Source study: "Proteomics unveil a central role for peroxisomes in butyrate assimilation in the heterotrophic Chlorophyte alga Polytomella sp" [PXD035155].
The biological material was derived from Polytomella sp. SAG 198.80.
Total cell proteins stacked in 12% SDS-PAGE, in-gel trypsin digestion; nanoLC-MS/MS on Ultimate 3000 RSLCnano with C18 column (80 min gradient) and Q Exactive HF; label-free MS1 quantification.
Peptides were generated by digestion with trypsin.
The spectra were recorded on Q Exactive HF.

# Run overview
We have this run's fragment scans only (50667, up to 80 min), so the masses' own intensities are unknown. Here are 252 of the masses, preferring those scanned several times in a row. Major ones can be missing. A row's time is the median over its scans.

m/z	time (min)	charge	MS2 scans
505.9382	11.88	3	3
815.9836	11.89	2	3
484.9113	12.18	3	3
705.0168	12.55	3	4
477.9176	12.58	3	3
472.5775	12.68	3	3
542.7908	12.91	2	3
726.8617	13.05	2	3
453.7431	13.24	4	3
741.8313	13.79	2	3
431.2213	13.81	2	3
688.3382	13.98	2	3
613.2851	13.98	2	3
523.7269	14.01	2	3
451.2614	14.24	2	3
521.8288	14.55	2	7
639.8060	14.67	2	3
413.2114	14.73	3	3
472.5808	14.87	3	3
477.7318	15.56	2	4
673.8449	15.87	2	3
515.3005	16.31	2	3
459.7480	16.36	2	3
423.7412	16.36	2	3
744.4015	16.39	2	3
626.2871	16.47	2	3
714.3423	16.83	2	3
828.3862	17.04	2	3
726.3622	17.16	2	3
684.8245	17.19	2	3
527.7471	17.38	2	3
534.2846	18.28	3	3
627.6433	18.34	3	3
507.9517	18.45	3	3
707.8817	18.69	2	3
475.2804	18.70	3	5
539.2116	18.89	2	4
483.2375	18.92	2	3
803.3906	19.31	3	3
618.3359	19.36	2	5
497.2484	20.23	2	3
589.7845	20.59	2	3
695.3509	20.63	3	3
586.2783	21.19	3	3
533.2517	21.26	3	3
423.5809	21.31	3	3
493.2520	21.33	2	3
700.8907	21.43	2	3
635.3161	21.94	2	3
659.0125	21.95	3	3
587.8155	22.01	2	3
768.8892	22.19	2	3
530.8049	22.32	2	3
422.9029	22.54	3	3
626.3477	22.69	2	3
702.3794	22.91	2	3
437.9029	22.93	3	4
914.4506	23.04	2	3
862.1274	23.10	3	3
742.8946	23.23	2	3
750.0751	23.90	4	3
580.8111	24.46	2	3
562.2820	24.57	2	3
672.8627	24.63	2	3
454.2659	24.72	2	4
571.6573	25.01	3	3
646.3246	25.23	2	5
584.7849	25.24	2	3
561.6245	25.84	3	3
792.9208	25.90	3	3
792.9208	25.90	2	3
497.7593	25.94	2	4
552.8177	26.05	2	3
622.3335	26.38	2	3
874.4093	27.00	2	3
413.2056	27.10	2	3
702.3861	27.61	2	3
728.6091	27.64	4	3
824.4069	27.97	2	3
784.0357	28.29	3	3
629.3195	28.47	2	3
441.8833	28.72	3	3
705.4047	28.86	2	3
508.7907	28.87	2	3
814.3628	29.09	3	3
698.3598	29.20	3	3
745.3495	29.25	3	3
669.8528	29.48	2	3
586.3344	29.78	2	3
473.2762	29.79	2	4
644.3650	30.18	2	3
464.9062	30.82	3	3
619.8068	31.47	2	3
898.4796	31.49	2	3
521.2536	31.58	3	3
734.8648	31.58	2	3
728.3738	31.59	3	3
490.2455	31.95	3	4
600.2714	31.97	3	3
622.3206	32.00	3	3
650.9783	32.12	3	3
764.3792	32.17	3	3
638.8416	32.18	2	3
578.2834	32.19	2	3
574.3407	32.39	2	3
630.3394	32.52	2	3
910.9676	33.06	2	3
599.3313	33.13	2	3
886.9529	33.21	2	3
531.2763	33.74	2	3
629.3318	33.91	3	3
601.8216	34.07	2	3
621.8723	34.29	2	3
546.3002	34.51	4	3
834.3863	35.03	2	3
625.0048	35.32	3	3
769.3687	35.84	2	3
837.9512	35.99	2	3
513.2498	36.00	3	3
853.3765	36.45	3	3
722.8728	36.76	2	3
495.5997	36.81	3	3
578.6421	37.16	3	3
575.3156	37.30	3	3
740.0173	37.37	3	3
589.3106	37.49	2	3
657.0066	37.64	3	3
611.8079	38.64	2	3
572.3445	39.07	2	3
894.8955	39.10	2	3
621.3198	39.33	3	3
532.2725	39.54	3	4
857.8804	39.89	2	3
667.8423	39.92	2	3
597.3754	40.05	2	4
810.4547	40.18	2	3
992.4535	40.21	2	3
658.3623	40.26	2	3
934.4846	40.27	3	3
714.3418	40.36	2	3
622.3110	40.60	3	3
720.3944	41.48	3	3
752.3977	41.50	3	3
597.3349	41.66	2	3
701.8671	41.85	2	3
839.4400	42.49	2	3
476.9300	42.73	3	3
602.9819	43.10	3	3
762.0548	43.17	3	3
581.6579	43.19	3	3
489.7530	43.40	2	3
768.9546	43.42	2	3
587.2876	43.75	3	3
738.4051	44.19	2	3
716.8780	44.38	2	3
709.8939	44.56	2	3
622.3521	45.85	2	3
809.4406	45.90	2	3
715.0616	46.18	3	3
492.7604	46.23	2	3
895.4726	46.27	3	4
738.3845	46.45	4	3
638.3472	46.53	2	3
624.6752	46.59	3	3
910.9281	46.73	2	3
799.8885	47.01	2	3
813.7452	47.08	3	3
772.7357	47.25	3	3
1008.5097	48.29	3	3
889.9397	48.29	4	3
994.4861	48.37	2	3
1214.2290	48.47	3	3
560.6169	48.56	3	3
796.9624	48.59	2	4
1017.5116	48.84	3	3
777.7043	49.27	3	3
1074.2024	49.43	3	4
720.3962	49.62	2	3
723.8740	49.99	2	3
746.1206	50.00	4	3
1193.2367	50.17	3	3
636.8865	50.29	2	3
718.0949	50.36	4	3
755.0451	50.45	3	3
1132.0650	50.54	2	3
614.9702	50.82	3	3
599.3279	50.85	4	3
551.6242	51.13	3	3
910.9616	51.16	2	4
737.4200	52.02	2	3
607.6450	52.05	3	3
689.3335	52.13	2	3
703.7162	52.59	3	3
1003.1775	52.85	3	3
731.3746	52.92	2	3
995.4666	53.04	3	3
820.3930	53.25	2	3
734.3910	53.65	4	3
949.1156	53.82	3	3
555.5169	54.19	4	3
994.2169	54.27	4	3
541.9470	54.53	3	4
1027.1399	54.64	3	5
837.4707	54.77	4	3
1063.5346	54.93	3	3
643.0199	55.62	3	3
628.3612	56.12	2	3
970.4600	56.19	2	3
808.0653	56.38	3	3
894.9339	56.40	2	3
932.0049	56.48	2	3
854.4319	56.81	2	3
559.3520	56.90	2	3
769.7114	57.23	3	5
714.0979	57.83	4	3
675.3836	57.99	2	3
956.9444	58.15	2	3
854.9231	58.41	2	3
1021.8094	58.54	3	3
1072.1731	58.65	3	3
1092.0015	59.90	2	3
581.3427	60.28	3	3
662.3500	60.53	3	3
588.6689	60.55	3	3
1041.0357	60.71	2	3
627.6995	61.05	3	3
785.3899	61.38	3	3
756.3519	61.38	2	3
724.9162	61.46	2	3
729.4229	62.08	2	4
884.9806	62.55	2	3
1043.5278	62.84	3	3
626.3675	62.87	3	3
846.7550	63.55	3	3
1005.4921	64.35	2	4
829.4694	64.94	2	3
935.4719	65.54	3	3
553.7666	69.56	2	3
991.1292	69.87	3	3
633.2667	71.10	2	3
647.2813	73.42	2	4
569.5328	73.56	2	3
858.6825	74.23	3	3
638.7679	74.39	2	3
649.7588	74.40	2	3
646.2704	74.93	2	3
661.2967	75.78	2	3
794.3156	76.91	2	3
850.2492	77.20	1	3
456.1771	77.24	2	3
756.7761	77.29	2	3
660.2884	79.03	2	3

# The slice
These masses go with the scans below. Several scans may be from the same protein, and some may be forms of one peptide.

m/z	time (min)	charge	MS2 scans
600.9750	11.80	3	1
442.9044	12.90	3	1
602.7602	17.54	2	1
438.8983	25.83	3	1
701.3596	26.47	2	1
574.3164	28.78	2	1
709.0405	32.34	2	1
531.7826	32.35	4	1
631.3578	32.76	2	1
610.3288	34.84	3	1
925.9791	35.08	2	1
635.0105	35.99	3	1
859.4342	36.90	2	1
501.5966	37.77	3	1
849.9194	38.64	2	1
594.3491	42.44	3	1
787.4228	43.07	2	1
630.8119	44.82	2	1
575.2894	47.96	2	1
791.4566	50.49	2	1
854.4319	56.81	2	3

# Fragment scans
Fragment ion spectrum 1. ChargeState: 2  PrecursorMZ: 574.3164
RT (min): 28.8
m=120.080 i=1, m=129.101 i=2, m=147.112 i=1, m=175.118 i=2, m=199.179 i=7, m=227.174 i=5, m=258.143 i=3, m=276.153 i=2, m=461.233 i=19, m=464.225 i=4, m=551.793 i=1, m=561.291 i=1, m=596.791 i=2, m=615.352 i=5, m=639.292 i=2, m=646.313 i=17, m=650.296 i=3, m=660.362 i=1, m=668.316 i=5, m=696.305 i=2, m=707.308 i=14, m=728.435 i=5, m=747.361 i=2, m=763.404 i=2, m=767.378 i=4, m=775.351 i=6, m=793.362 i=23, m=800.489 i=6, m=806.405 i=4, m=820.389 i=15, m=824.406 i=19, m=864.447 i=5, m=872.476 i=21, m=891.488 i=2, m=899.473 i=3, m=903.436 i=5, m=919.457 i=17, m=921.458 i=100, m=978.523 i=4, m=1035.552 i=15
Marked peaks:
129.101	y1-H2O
147.112	y1
199.179	a2
227.174	b2
258.143	y2-H2O
276.153	y2
461.233	y9++
668.316	y6
767.378	y7
824.406	y8
872.476	b9
921.458	y9
Possible identities:
1) ILPGVAALDEK with a sodium ion in place of a proton (+21.982 Da); the site is not settled (very likely, 90%)

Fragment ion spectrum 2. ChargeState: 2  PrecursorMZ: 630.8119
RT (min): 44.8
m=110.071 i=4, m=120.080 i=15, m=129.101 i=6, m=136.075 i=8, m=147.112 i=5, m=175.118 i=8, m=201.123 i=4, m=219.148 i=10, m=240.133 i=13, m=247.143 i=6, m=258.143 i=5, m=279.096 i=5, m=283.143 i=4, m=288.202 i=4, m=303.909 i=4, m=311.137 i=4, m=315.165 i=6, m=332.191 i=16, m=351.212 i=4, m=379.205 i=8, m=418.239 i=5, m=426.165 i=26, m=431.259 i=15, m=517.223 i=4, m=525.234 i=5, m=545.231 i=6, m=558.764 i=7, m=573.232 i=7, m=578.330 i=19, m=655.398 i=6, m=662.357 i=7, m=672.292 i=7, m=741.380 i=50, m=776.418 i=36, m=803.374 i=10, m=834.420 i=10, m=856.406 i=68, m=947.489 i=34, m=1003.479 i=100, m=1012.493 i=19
Marked peaks:
120.080	imm F
129.101	y1-H2O
136.075	imm Y
147.112	y1
201.123	y2-NH3
219.148	internal VF-CO
240.133	b3-H2O
247.143	internal VF
258.143	b3
279.096	internal DY
283.143	internal YF-CO
311.137	internal YF
315.165	y3-NH3
332.191	y3
426.165	internal FDY
431.259	y4
525.234	internal VFDY
573.232	internal FDYF
578.330	y5
741.380	y6
856.406	y7
1003.479	y8
Possible identities:
1) GTVFDYFVNAK (near certain, 99%)

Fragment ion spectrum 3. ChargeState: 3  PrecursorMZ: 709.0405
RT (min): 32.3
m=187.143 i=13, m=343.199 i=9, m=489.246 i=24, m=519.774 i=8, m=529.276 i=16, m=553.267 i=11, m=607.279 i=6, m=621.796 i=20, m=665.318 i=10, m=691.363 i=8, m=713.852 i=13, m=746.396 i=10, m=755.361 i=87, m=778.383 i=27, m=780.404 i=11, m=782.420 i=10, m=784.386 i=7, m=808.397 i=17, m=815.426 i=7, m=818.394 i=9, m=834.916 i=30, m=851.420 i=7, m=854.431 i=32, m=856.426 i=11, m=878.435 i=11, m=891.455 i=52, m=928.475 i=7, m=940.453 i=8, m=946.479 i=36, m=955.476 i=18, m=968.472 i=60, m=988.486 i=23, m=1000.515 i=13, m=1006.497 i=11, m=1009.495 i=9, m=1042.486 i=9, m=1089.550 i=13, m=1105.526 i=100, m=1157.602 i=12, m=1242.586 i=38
Marked peaks:
187.143	a2
343.199	b3
553.267	y10++
621.796	y11++
713.852	y13++
755.361	y7
778.383	y14++
834.916	y15++
854.431	y8
891.455	b16++
946.479	y17-H2O++
968.472	y9
1105.526	y10
1242.586	y11
Possible identities:
1) TLQLLEALHHNVPEGEAPR selected as M+1 (near certain, 98%)

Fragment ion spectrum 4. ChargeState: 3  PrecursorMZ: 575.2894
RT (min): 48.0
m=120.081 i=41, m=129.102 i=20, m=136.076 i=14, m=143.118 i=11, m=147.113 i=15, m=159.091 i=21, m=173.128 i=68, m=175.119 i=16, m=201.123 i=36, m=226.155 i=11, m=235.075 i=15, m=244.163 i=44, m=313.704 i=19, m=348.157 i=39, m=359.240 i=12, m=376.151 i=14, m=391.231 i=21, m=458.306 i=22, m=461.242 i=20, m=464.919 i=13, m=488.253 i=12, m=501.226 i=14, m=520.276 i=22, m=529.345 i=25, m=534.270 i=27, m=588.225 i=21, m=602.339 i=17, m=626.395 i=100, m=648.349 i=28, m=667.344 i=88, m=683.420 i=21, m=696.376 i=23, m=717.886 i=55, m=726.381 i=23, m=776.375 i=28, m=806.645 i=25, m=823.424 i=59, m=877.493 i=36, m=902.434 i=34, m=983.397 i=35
Marked peaks:
120.081	imm F
129.102	y1-H2O
147.113	y1
159.091	imm W
173.128	a2
201.123	b2
226.155	y2-H2O
244.163	y2
391.231	y3
520.276	y4
534.270	y9++
667.344	y5
823.424	y7
Possible identities:
1) TVVWNGPM[+15.9949]GVFEFPK (near certain, 99%)

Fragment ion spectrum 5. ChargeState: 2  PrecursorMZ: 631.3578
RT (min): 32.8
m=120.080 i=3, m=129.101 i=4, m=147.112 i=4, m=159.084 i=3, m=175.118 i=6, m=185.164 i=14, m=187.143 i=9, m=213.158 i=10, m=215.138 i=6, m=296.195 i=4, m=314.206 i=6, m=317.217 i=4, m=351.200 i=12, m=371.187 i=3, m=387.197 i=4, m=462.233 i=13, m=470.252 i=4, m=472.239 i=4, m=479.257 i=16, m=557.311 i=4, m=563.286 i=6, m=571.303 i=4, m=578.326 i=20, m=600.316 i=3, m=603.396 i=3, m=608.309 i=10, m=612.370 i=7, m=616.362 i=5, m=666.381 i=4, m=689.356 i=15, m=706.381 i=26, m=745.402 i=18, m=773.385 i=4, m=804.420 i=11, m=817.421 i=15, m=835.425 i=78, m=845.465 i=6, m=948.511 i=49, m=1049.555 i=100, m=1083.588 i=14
Marked peaks:
120.080	imm F
129.101	y1-H2O
147.112	y1
185.164	a2
187.143	internal LT-CO
213.158	b2
215.138	internal LT
296.195	b3-H2O
314.206	b3
351.200	y3
371.187	internal LEQ
462.233	y4-NH3
472.239	internal TLEQ
479.257	y4
578.326	y5
666.381	b6-H2O
689.356	y6-NH3
706.381	y6
817.421	y7-H2O
835.425	y7
948.511	y8
1049.555	y9
Possible identities:
1) VLTLEQVQGFK (near certain, 99%)

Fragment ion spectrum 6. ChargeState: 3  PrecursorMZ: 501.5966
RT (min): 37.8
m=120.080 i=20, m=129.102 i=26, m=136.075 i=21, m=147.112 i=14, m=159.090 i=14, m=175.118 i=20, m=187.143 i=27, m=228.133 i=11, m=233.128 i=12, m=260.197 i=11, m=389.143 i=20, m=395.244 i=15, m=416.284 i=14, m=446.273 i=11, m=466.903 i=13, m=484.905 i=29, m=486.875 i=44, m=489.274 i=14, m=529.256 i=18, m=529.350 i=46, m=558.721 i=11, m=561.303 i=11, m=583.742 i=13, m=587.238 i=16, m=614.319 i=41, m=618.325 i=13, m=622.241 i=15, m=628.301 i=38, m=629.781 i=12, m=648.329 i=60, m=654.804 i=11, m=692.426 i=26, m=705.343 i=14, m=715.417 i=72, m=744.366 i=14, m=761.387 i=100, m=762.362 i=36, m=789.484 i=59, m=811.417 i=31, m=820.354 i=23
Marked peaks:
129.102	y1-H2O
147.112	y1
159.090	imm W
260.197	y2
446.273	y3
529.256	b5
561.303	y4
648.329	y5
Possible identities:
1) VKDDAVNISDWLK (very likely, 90%)

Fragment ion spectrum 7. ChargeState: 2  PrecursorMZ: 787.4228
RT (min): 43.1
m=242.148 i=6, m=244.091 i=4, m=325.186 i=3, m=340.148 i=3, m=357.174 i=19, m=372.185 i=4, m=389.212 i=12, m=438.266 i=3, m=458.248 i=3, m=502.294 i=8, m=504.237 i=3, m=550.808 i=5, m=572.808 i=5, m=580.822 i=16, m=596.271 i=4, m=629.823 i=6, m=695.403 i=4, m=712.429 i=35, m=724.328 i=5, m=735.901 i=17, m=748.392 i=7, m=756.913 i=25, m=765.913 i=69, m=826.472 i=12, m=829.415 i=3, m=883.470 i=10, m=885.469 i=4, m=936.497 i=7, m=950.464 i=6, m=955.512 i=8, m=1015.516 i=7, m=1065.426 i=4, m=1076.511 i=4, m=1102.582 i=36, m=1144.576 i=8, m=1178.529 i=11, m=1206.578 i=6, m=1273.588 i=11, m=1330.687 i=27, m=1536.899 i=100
Marked peaks:
242.148	b2
325.186	internal NPL
340.148	b3-NH3
357.174	b3
372.185	y3-NH3
389.212	y3
438.266	internal NPLI
502.294	y4
695.403	y6-NH3
712.429	y6
826.472	y7
955.512	y8
1102.582	y9
1330.687	y11
Possible identities:
1) LQDIFENPLINQK selected as M+2 (near certain, 99%)

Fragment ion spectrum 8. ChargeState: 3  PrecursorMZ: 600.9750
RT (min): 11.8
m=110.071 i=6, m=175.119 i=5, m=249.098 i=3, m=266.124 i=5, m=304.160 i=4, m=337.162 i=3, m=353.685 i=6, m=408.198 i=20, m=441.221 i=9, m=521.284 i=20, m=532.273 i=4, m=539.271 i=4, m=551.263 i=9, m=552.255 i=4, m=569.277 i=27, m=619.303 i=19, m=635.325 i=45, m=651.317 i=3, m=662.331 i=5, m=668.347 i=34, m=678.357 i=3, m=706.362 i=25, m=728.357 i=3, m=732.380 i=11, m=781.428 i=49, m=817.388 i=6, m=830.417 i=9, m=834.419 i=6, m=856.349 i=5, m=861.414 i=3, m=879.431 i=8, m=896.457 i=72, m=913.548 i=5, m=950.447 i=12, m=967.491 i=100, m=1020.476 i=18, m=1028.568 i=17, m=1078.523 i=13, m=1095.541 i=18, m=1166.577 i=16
Marked peaks:
110.071	imm H
175.119	y1
249.098	b2-NH3
266.124	b2
304.160	y2
337.162	b3
353.685	b7++
408.198	b4
441.221	y3
521.284	b5
539.271	y9-H2O++
551.263	y4-H2O
552.255	y4-NH3
569.277	y4
635.325	b6
651.317	y5-NH3
668.347	y5
706.362	b7
781.428	y6
817.388	b8-NH3
834.419	b8
879.431	y7-NH3
896.457	y7
967.491	y8
1020.476	b10
1078.523	y9-NH3
1095.541	y9
1166.577	y10
Possible identities:
1) HQAALNAQADLVQHER (near certain, 99%)

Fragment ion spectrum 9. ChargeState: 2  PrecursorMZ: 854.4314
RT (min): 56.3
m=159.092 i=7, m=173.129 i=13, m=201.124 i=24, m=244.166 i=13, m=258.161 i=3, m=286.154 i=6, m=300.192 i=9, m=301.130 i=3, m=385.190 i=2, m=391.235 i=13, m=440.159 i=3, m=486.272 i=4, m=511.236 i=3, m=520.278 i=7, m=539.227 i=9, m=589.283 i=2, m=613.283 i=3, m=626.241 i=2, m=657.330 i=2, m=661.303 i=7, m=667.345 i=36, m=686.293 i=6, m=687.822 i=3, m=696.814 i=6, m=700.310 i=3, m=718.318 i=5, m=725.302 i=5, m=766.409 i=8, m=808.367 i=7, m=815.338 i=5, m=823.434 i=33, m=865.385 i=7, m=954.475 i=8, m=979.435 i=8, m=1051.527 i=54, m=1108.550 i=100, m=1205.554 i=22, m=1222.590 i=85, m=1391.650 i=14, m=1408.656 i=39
Compared with scan 4, the neutral mass is about 16.00 Da lighter. Shared peaks include scan 4's b2, y2, y3, y4, y5 and y7.
Marked peaks:
159.092	imm W
173.129	a2
201.124	b2
244.166	y2
258.161	internal VW-CO
286.154	internal VW
300.192	b3
301.130	internal WN
385.190	internal PMGV
391.235	y3
486.272	b4
520.278	y4
657.330	b6
661.303	internal PMGVFE
667.345	y5
766.409	y6
823.434	y7
954.475	y8
1051.527	y9
1108.550	y10
1222.590	y11
1391.650	y12-NH3
Possible identities:
1) TVVWNGPMGVFEFPK (near certain, 99%)

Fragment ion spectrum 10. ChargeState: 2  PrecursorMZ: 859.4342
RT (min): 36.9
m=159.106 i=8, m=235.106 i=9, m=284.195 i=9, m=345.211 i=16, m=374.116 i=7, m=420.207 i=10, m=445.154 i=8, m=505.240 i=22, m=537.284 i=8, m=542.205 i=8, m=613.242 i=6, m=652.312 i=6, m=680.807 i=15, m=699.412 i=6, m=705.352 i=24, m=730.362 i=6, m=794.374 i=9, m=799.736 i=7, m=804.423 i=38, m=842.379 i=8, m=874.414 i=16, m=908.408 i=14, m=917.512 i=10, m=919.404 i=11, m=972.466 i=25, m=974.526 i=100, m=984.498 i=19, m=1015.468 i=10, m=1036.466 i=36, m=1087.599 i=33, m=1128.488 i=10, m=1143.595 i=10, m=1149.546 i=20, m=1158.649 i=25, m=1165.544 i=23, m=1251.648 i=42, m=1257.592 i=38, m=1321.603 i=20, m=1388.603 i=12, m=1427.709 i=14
Marked peaks:
284.195	internal IGI
345.211	y3
374.116	internal DEE
445.154	internal DEEA
505.240	y4
542.205	b5-H2O
613.242	b6-H2O
705.352	y6
804.423	y7
917.512	y8
974.526	y9
1087.599	y10
1158.649	y11
Possible identities:
1) SVDEEAIGIVSLC[+57.0215]PTK (near certain, 99%)

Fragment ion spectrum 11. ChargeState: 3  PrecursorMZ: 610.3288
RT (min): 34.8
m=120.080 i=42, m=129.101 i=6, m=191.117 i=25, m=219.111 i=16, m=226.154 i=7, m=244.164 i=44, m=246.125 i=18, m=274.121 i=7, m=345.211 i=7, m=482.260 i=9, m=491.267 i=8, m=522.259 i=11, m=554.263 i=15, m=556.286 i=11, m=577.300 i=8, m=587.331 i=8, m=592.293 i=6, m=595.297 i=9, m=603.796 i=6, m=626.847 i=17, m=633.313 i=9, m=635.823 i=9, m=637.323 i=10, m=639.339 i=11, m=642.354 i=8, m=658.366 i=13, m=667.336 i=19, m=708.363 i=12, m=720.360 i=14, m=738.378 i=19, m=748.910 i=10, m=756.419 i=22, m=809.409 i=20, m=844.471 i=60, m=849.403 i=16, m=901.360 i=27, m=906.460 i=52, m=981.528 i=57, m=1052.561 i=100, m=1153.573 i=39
Marked peaks:
120.080	imm F
129.101	y1-H2O
191.117	a2
219.111	b2
226.154	y2-H2O
244.164	y2
345.211	y3
482.260	y9-H2O++
491.267	y9++
577.300	b6
587.331	y5
626.847	y12++
658.366	y6
844.471	y8
981.528	y9
1052.561	y10
1153.573	b12-H2O
Possible identities:
1) FATGTVSIAHSVAELTPK (near certain, 99%)

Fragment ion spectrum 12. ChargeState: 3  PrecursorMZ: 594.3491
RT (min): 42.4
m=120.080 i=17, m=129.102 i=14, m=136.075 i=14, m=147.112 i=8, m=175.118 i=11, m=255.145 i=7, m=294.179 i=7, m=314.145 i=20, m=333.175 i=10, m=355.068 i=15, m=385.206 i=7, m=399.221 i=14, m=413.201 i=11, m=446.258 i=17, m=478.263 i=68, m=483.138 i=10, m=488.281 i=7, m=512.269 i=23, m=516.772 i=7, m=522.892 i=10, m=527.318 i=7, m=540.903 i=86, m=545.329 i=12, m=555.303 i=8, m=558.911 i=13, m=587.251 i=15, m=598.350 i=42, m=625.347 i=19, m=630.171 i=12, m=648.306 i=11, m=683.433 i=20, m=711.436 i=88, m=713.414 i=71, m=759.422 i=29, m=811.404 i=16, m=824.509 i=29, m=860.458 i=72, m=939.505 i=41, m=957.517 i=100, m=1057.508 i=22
Marked peaks:
120.080	b3-H2O++
129.102	y1-H2O
147.112	y1
333.175	y3
399.221	internal GVEL
413.201	internal PTDV
446.258	y4
512.269	internal PTDVV
527.318	y5-H2O
545.329	y5
598.350	b6
711.436	b7
713.414	y13++
759.422	y7
824.509	b8
860.458	y8
939.505	y9-H2O
957.517	y9
Possible identities:
1) AKGVELLLPTDVVIADK (near certain, 99%)

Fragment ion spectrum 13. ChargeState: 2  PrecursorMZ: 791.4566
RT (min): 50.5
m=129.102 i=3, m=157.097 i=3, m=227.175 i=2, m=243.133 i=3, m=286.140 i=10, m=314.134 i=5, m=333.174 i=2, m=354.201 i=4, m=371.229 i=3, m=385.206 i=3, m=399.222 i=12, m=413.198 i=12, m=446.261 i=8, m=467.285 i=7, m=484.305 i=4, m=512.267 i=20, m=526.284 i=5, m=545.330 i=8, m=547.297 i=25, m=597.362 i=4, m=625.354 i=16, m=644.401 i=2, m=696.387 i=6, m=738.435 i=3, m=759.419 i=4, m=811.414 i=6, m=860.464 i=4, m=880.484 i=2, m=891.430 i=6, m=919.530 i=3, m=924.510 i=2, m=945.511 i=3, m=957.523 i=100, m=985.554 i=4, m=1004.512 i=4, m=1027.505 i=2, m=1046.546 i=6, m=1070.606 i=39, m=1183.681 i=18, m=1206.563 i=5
Relative to scan 12, this peptide measures about 199.13 Da lighter. Shared peaks include scan 12's y3, y4, y5, y7, y8 and y9. Moved by the same mass: scan 12's b6 to 399.222 (b4 here).
Marked peaks:
129.102	a2
157.097	b2
227.175	internal LL
243.133	internal EL
286.140	b3
314.134	internal PTD
333.174	y3
371.229	a4
399.222	b4
446.261	y4
512.267	internal PTDVV
545.330	y5
625.354	internal PTDVVI
644.401	y6
759.419	y7
860.464	y8
957.523	y9
1070.606	y10
1183.681	y11
Possible identities:
1) GVELLLPTDVVIADK (near certain, 99%)

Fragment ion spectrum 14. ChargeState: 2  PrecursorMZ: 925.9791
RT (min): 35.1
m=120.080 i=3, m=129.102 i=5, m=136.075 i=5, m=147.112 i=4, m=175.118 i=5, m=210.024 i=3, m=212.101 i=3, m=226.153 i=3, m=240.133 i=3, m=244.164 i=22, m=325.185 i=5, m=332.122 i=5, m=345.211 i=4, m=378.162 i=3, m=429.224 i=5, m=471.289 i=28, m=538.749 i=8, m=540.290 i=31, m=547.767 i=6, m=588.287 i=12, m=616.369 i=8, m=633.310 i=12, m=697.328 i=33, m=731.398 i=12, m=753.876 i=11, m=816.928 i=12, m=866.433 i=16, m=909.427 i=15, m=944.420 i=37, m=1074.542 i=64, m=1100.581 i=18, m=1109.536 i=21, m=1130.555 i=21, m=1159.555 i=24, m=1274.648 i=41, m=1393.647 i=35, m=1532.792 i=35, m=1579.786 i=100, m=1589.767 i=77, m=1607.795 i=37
Marked peaks:
120.080	imm F
129.102	y1-H2O
147.112	y1
226.153	y2-H2O
244.164	y2
345.211	y3
697.328	b14++
753.876	b15++
816.928	y16++
1074.542	y10
1274.648	y12
1393.647	b14
1589.767	b16-H2O
1607.795	b16
Possible identities:
1) FATGTVSIAHSVAELTPK + a sodium ion in place of a proton (+21.982 Da) (site open) (toss-up, 40%)

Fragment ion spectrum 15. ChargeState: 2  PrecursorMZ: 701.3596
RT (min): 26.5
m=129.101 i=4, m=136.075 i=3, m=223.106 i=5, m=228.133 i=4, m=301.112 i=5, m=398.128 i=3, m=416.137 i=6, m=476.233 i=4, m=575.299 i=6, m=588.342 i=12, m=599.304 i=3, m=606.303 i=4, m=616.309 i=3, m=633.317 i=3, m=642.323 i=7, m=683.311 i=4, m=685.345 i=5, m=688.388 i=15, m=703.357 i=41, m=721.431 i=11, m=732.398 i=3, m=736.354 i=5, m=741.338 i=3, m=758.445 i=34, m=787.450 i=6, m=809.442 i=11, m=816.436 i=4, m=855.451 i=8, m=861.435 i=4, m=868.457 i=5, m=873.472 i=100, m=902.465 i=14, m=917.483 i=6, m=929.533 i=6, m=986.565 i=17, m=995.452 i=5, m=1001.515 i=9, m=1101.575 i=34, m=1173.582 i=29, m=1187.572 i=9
Marked peaks:
129.101	y1-H2O
228.133	b2
476.233	y4
575.299	y5
642.323	y12-H2O++
688.388	y6
787.450	y7
902.465	y8
1173.582	y11
Possible identities:
1) VQGDVDVLVEEAK selected as M+1 (very likely, 95%)

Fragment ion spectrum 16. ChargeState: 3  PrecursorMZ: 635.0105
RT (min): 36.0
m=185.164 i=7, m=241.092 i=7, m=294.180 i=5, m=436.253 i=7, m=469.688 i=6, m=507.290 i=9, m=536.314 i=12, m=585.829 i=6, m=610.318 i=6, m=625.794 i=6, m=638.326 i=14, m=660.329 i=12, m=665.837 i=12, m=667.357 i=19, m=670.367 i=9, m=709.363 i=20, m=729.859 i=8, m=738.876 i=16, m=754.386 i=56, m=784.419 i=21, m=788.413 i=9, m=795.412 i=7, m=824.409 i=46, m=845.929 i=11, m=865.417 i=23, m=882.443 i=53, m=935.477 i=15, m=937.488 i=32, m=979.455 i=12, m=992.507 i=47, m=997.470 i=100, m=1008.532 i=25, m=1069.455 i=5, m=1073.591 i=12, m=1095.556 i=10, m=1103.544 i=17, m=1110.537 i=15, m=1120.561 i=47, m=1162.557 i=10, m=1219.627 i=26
Against scan 5, this peptide measures about 641.31 Da heavier. Shifted by that mass: that scan's y1 to 788.413 (y6 here), y3 to 992.507 (y8 here), y4 to 1120.561 (y9 here), y5 to 1219.627 (y10 here).
Marked peaks:
185.164	a2
610.318	y10++
660.329	y5
665.837	y11-NH3++
667.357	b6-NH3
729.859	y12-H2O++
738.876	y12++
788.413	y6
795.412	y13++
845.929	y14++
935.477	y7
992.507	y8
1103.544	y9-NH3
1120.561	y9
1219.627	y10
Possible identities:
1) VLTLEQVQGFKEQLDR (near certain, 99%)

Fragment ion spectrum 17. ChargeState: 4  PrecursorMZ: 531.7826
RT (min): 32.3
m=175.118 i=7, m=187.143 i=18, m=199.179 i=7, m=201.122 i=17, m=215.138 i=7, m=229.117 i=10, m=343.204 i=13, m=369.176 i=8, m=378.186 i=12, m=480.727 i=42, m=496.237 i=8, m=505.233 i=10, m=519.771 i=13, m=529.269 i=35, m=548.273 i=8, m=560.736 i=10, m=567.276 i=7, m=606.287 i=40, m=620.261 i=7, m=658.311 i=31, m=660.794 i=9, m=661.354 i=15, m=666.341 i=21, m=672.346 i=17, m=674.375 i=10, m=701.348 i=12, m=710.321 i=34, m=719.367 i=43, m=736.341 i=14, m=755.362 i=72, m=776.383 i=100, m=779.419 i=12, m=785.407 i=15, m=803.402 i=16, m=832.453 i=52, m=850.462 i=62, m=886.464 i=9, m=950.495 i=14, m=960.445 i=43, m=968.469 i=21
Marked peaks:
175.118	y1
187.143	a2
215.138	b2
343.204	y3
369.176	y7-H2O++
378.186	y7++
529.269	y5
658.311	y6
755.362	y7
968.469	y9
Possible identities:
1) TLQLLEALHHNVPEGEAPR (very likely, 90%)

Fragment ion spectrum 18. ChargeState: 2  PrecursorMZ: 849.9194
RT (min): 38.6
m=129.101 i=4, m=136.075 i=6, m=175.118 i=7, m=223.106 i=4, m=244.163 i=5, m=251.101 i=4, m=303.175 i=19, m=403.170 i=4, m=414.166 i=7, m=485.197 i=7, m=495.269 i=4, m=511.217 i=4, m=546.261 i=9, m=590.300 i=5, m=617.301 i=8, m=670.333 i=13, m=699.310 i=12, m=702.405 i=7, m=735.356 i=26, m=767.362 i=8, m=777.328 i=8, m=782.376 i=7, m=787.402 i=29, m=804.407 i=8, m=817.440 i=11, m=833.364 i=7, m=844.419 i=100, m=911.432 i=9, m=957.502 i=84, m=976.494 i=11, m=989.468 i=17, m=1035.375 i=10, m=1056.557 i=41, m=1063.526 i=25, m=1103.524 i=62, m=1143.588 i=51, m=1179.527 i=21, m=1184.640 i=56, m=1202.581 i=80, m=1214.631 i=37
Marked peaks:
136.075	imm Y
175.118	y1
223.106	a2
251.101	b2
303.175	y2
414.166	b3
485.197	b4
546.261	y5
617.301	y6
787.402	y8
844.419	y9
957.502	y10
1056.557	y11
1143.588	y12
1214.631	y13
Possible identities:
1) SYYAASVLGGLAGADQR (near certain, 99%)

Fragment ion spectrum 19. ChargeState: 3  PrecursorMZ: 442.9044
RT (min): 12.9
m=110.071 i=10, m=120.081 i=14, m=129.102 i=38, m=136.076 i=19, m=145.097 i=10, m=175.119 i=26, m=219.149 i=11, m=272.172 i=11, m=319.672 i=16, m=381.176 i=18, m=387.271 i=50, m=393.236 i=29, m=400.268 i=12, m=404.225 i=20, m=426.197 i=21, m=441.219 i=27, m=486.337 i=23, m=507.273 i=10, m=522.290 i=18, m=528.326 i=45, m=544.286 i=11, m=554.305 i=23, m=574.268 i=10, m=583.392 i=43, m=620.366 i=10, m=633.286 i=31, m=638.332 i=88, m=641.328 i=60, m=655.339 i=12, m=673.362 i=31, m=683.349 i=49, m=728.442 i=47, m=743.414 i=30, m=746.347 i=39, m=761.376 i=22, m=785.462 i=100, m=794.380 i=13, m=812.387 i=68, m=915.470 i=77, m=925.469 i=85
Marked peaks:
110.071	imm H
175.119	y1
441.219	y3
554.305	y4
683.349	y5
794.380	y6-H2O
812.387	y6
925.469	y7
Possible identities:
1) KSSVLEELHER (near certain, 99%)

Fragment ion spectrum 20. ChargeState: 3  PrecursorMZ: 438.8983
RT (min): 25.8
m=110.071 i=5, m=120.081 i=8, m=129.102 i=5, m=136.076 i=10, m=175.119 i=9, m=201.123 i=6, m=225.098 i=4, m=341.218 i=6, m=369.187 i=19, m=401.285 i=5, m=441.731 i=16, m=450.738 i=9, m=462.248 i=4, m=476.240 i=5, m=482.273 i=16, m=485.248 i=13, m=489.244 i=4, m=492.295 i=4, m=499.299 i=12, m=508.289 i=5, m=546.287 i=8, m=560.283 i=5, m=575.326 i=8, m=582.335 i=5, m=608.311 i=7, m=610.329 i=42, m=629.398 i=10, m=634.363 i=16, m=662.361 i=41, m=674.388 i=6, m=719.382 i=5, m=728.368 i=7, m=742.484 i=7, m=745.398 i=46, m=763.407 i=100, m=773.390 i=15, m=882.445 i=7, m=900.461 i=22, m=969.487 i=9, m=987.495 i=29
Marked peaks:
110.071	imm H
175.119	y1
201.123	internal LS
225.098	internal SH
441.731	y7-H2O++
450.738	y7++
462.248	y3
485.248	y8-H2O++
575.326	y4
608.311	y10++
662.361	y5
745.398	y6-H2O
763.407	y6
882.445	y7-H2O
900.461	y7
969.487	y8-H2O
987.495	y8
Possible identities:
1) VDLSHTSLTWR (near certain, 99%)

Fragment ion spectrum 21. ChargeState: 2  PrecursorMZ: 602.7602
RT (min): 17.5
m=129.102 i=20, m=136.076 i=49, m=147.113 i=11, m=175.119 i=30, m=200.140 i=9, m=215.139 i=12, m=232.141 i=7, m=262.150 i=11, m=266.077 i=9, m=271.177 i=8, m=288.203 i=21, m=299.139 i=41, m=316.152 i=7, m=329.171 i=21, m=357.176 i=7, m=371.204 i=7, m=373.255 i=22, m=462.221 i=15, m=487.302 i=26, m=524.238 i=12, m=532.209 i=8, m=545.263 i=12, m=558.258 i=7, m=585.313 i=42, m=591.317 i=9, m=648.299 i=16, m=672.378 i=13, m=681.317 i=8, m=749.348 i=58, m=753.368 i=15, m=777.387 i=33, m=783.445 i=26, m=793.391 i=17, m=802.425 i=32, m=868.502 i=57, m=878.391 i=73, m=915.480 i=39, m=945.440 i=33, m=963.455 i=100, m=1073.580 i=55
Marked peaks:
129.102	y1-H2O
136.076	imm Y
147.113	y1
200.140	y2-H2O
299.139	a2
462.221	y4
532.209	internal ETWD
648.299	y5
749.348	y6
878.391	y7
Possible identities:
1) YYETWDEAK (near certain, 99%)

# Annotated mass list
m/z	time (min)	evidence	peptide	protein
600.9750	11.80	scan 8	HQAALNAQADLVQHER	PCI domain-containing protein (A0A7S0YXQ5)
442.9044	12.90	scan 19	KSSVLEELHER	SAM-dependent MTase RsmB/NOP-type domain-containing protein (A0A7S0URP6)
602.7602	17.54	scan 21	YYETWDEAK	SAM-dependent MTase RsmB/NOP-type domain-containing protein (A0A7S0URP6)
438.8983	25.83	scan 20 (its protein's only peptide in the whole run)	VDLSHTSLTWR	ELP1 first N-terminal beta-propeller domain-containing protein (A0A7S0VGA6) (rests on one peptide)
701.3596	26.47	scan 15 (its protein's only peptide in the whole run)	VQGDVDVLVEEAK selected as M+1	Uncharacterized protein (A0A7S0YRX3) (rests on one peptide)
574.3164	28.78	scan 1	ILPGVAALDEK + a sodium ion in place of a proton (+21.982 Da) (site open)	Phosphoglycerate kinase (A6XGS1)
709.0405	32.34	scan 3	TLQLLEALHHNVPEGEAPR selected as M+1	SAM-dependent MTase RsmB/NOP-type domain-containing protein (A0A7S0URP6)
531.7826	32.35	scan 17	TLQLLEALHHNVPEGEAPR	SAM-dependent MTase RsmB/NOP-type domain-containing protein (A0A7S0URP6)
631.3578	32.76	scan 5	VLTLEQVQGFK	PCI domain-containing protein (A0A7S0YXQ5)
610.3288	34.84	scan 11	FATGTVSIAHSVAELTPK	Phosphoglycerate kinase (A6XGS1)
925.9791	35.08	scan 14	FATGTVSIAHSVAELTPK, carrying a sodium ion in place of a proton (+21.982 Da) at an undetermined site (only a guess)	Phosphoglycerate kinase (A6XGS1), if the peptide is right
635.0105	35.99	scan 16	VLTLEQVQGFKEQLDR	PCI domain-containing protein (A0A7S0YXQ5)
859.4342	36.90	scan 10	SVDEEAIGIVSLC[+57.0215]PTK	PCI domain-containing protein (A0A7S0YXQ5)
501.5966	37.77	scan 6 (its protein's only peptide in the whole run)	VKDDAVNISDWLK	Uncharacterized protein (A0A7S0URG7) (rests on one peptide)
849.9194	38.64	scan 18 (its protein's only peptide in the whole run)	SYYAASVLGGLAGADQR	ABC transporter domain-containing protein (A0A7S0UKE2) (rests on one peptide)
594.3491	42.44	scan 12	AKGVELLLPTDVVIADK	Phosphoglycerate kinase (A6XGS1)
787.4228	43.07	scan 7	LQDIFENPLINQK selected as M+2	PCI domain-containing protein (A0A7S0YXQ5)
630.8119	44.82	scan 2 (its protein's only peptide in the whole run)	GTVFDYFVNAK	Uncharacterized protein (A0A7S0YRX3) (rests on one peptide)
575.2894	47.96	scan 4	TVVWNGPM[+15.9949]GVFEFPK	Phosphoglycerate kinase (A6XGS1)
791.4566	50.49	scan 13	GVELLLPTDVVIADK	Phosphoglycerate kinase (A6XGS1)
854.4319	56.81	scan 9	TVVWNGPMGVFEFPK	Phosphoglycerate kinase (A6XGS1)

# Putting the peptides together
- Scans 1, 4, 9, 11, 12 and 13: 5 peptides of Phosphoglycerate kinase (A6XGS1, Polytomella parva). These scans cover residues 12-28, 69-101 and 143-153 of its 153 residues. Scan 14 may belong here too.
- Scans 2 and 15: 2 peptides of Uncharacterized protein (PPAR00522_LOCUS20527, A0A7S0YRX3, Polytomella parva). These scans cover residues 161-171 and 825-837 of its 2067 residues.
- Scans 3, 17, 19 and 21: 3 peptides of SAM-dependent MTase RsmB/NOP-type domain-containing protein (PPAR00522_LOCUS3653, A0A7S0URP6, Polytomella parva). These scans cover residues 165-175, 218-236 and 396-404 of its 438 residues.
- Scans 5, 7, 8, 10 and 16: 5 peptides of PCI domain-containing protein (PPAR00522_LOCUS22308, A0A7S0YXQ5, Polytomella parva). These scans cover residues 42-54, 265-280, 354-369 and 380-395 of its 397 residues.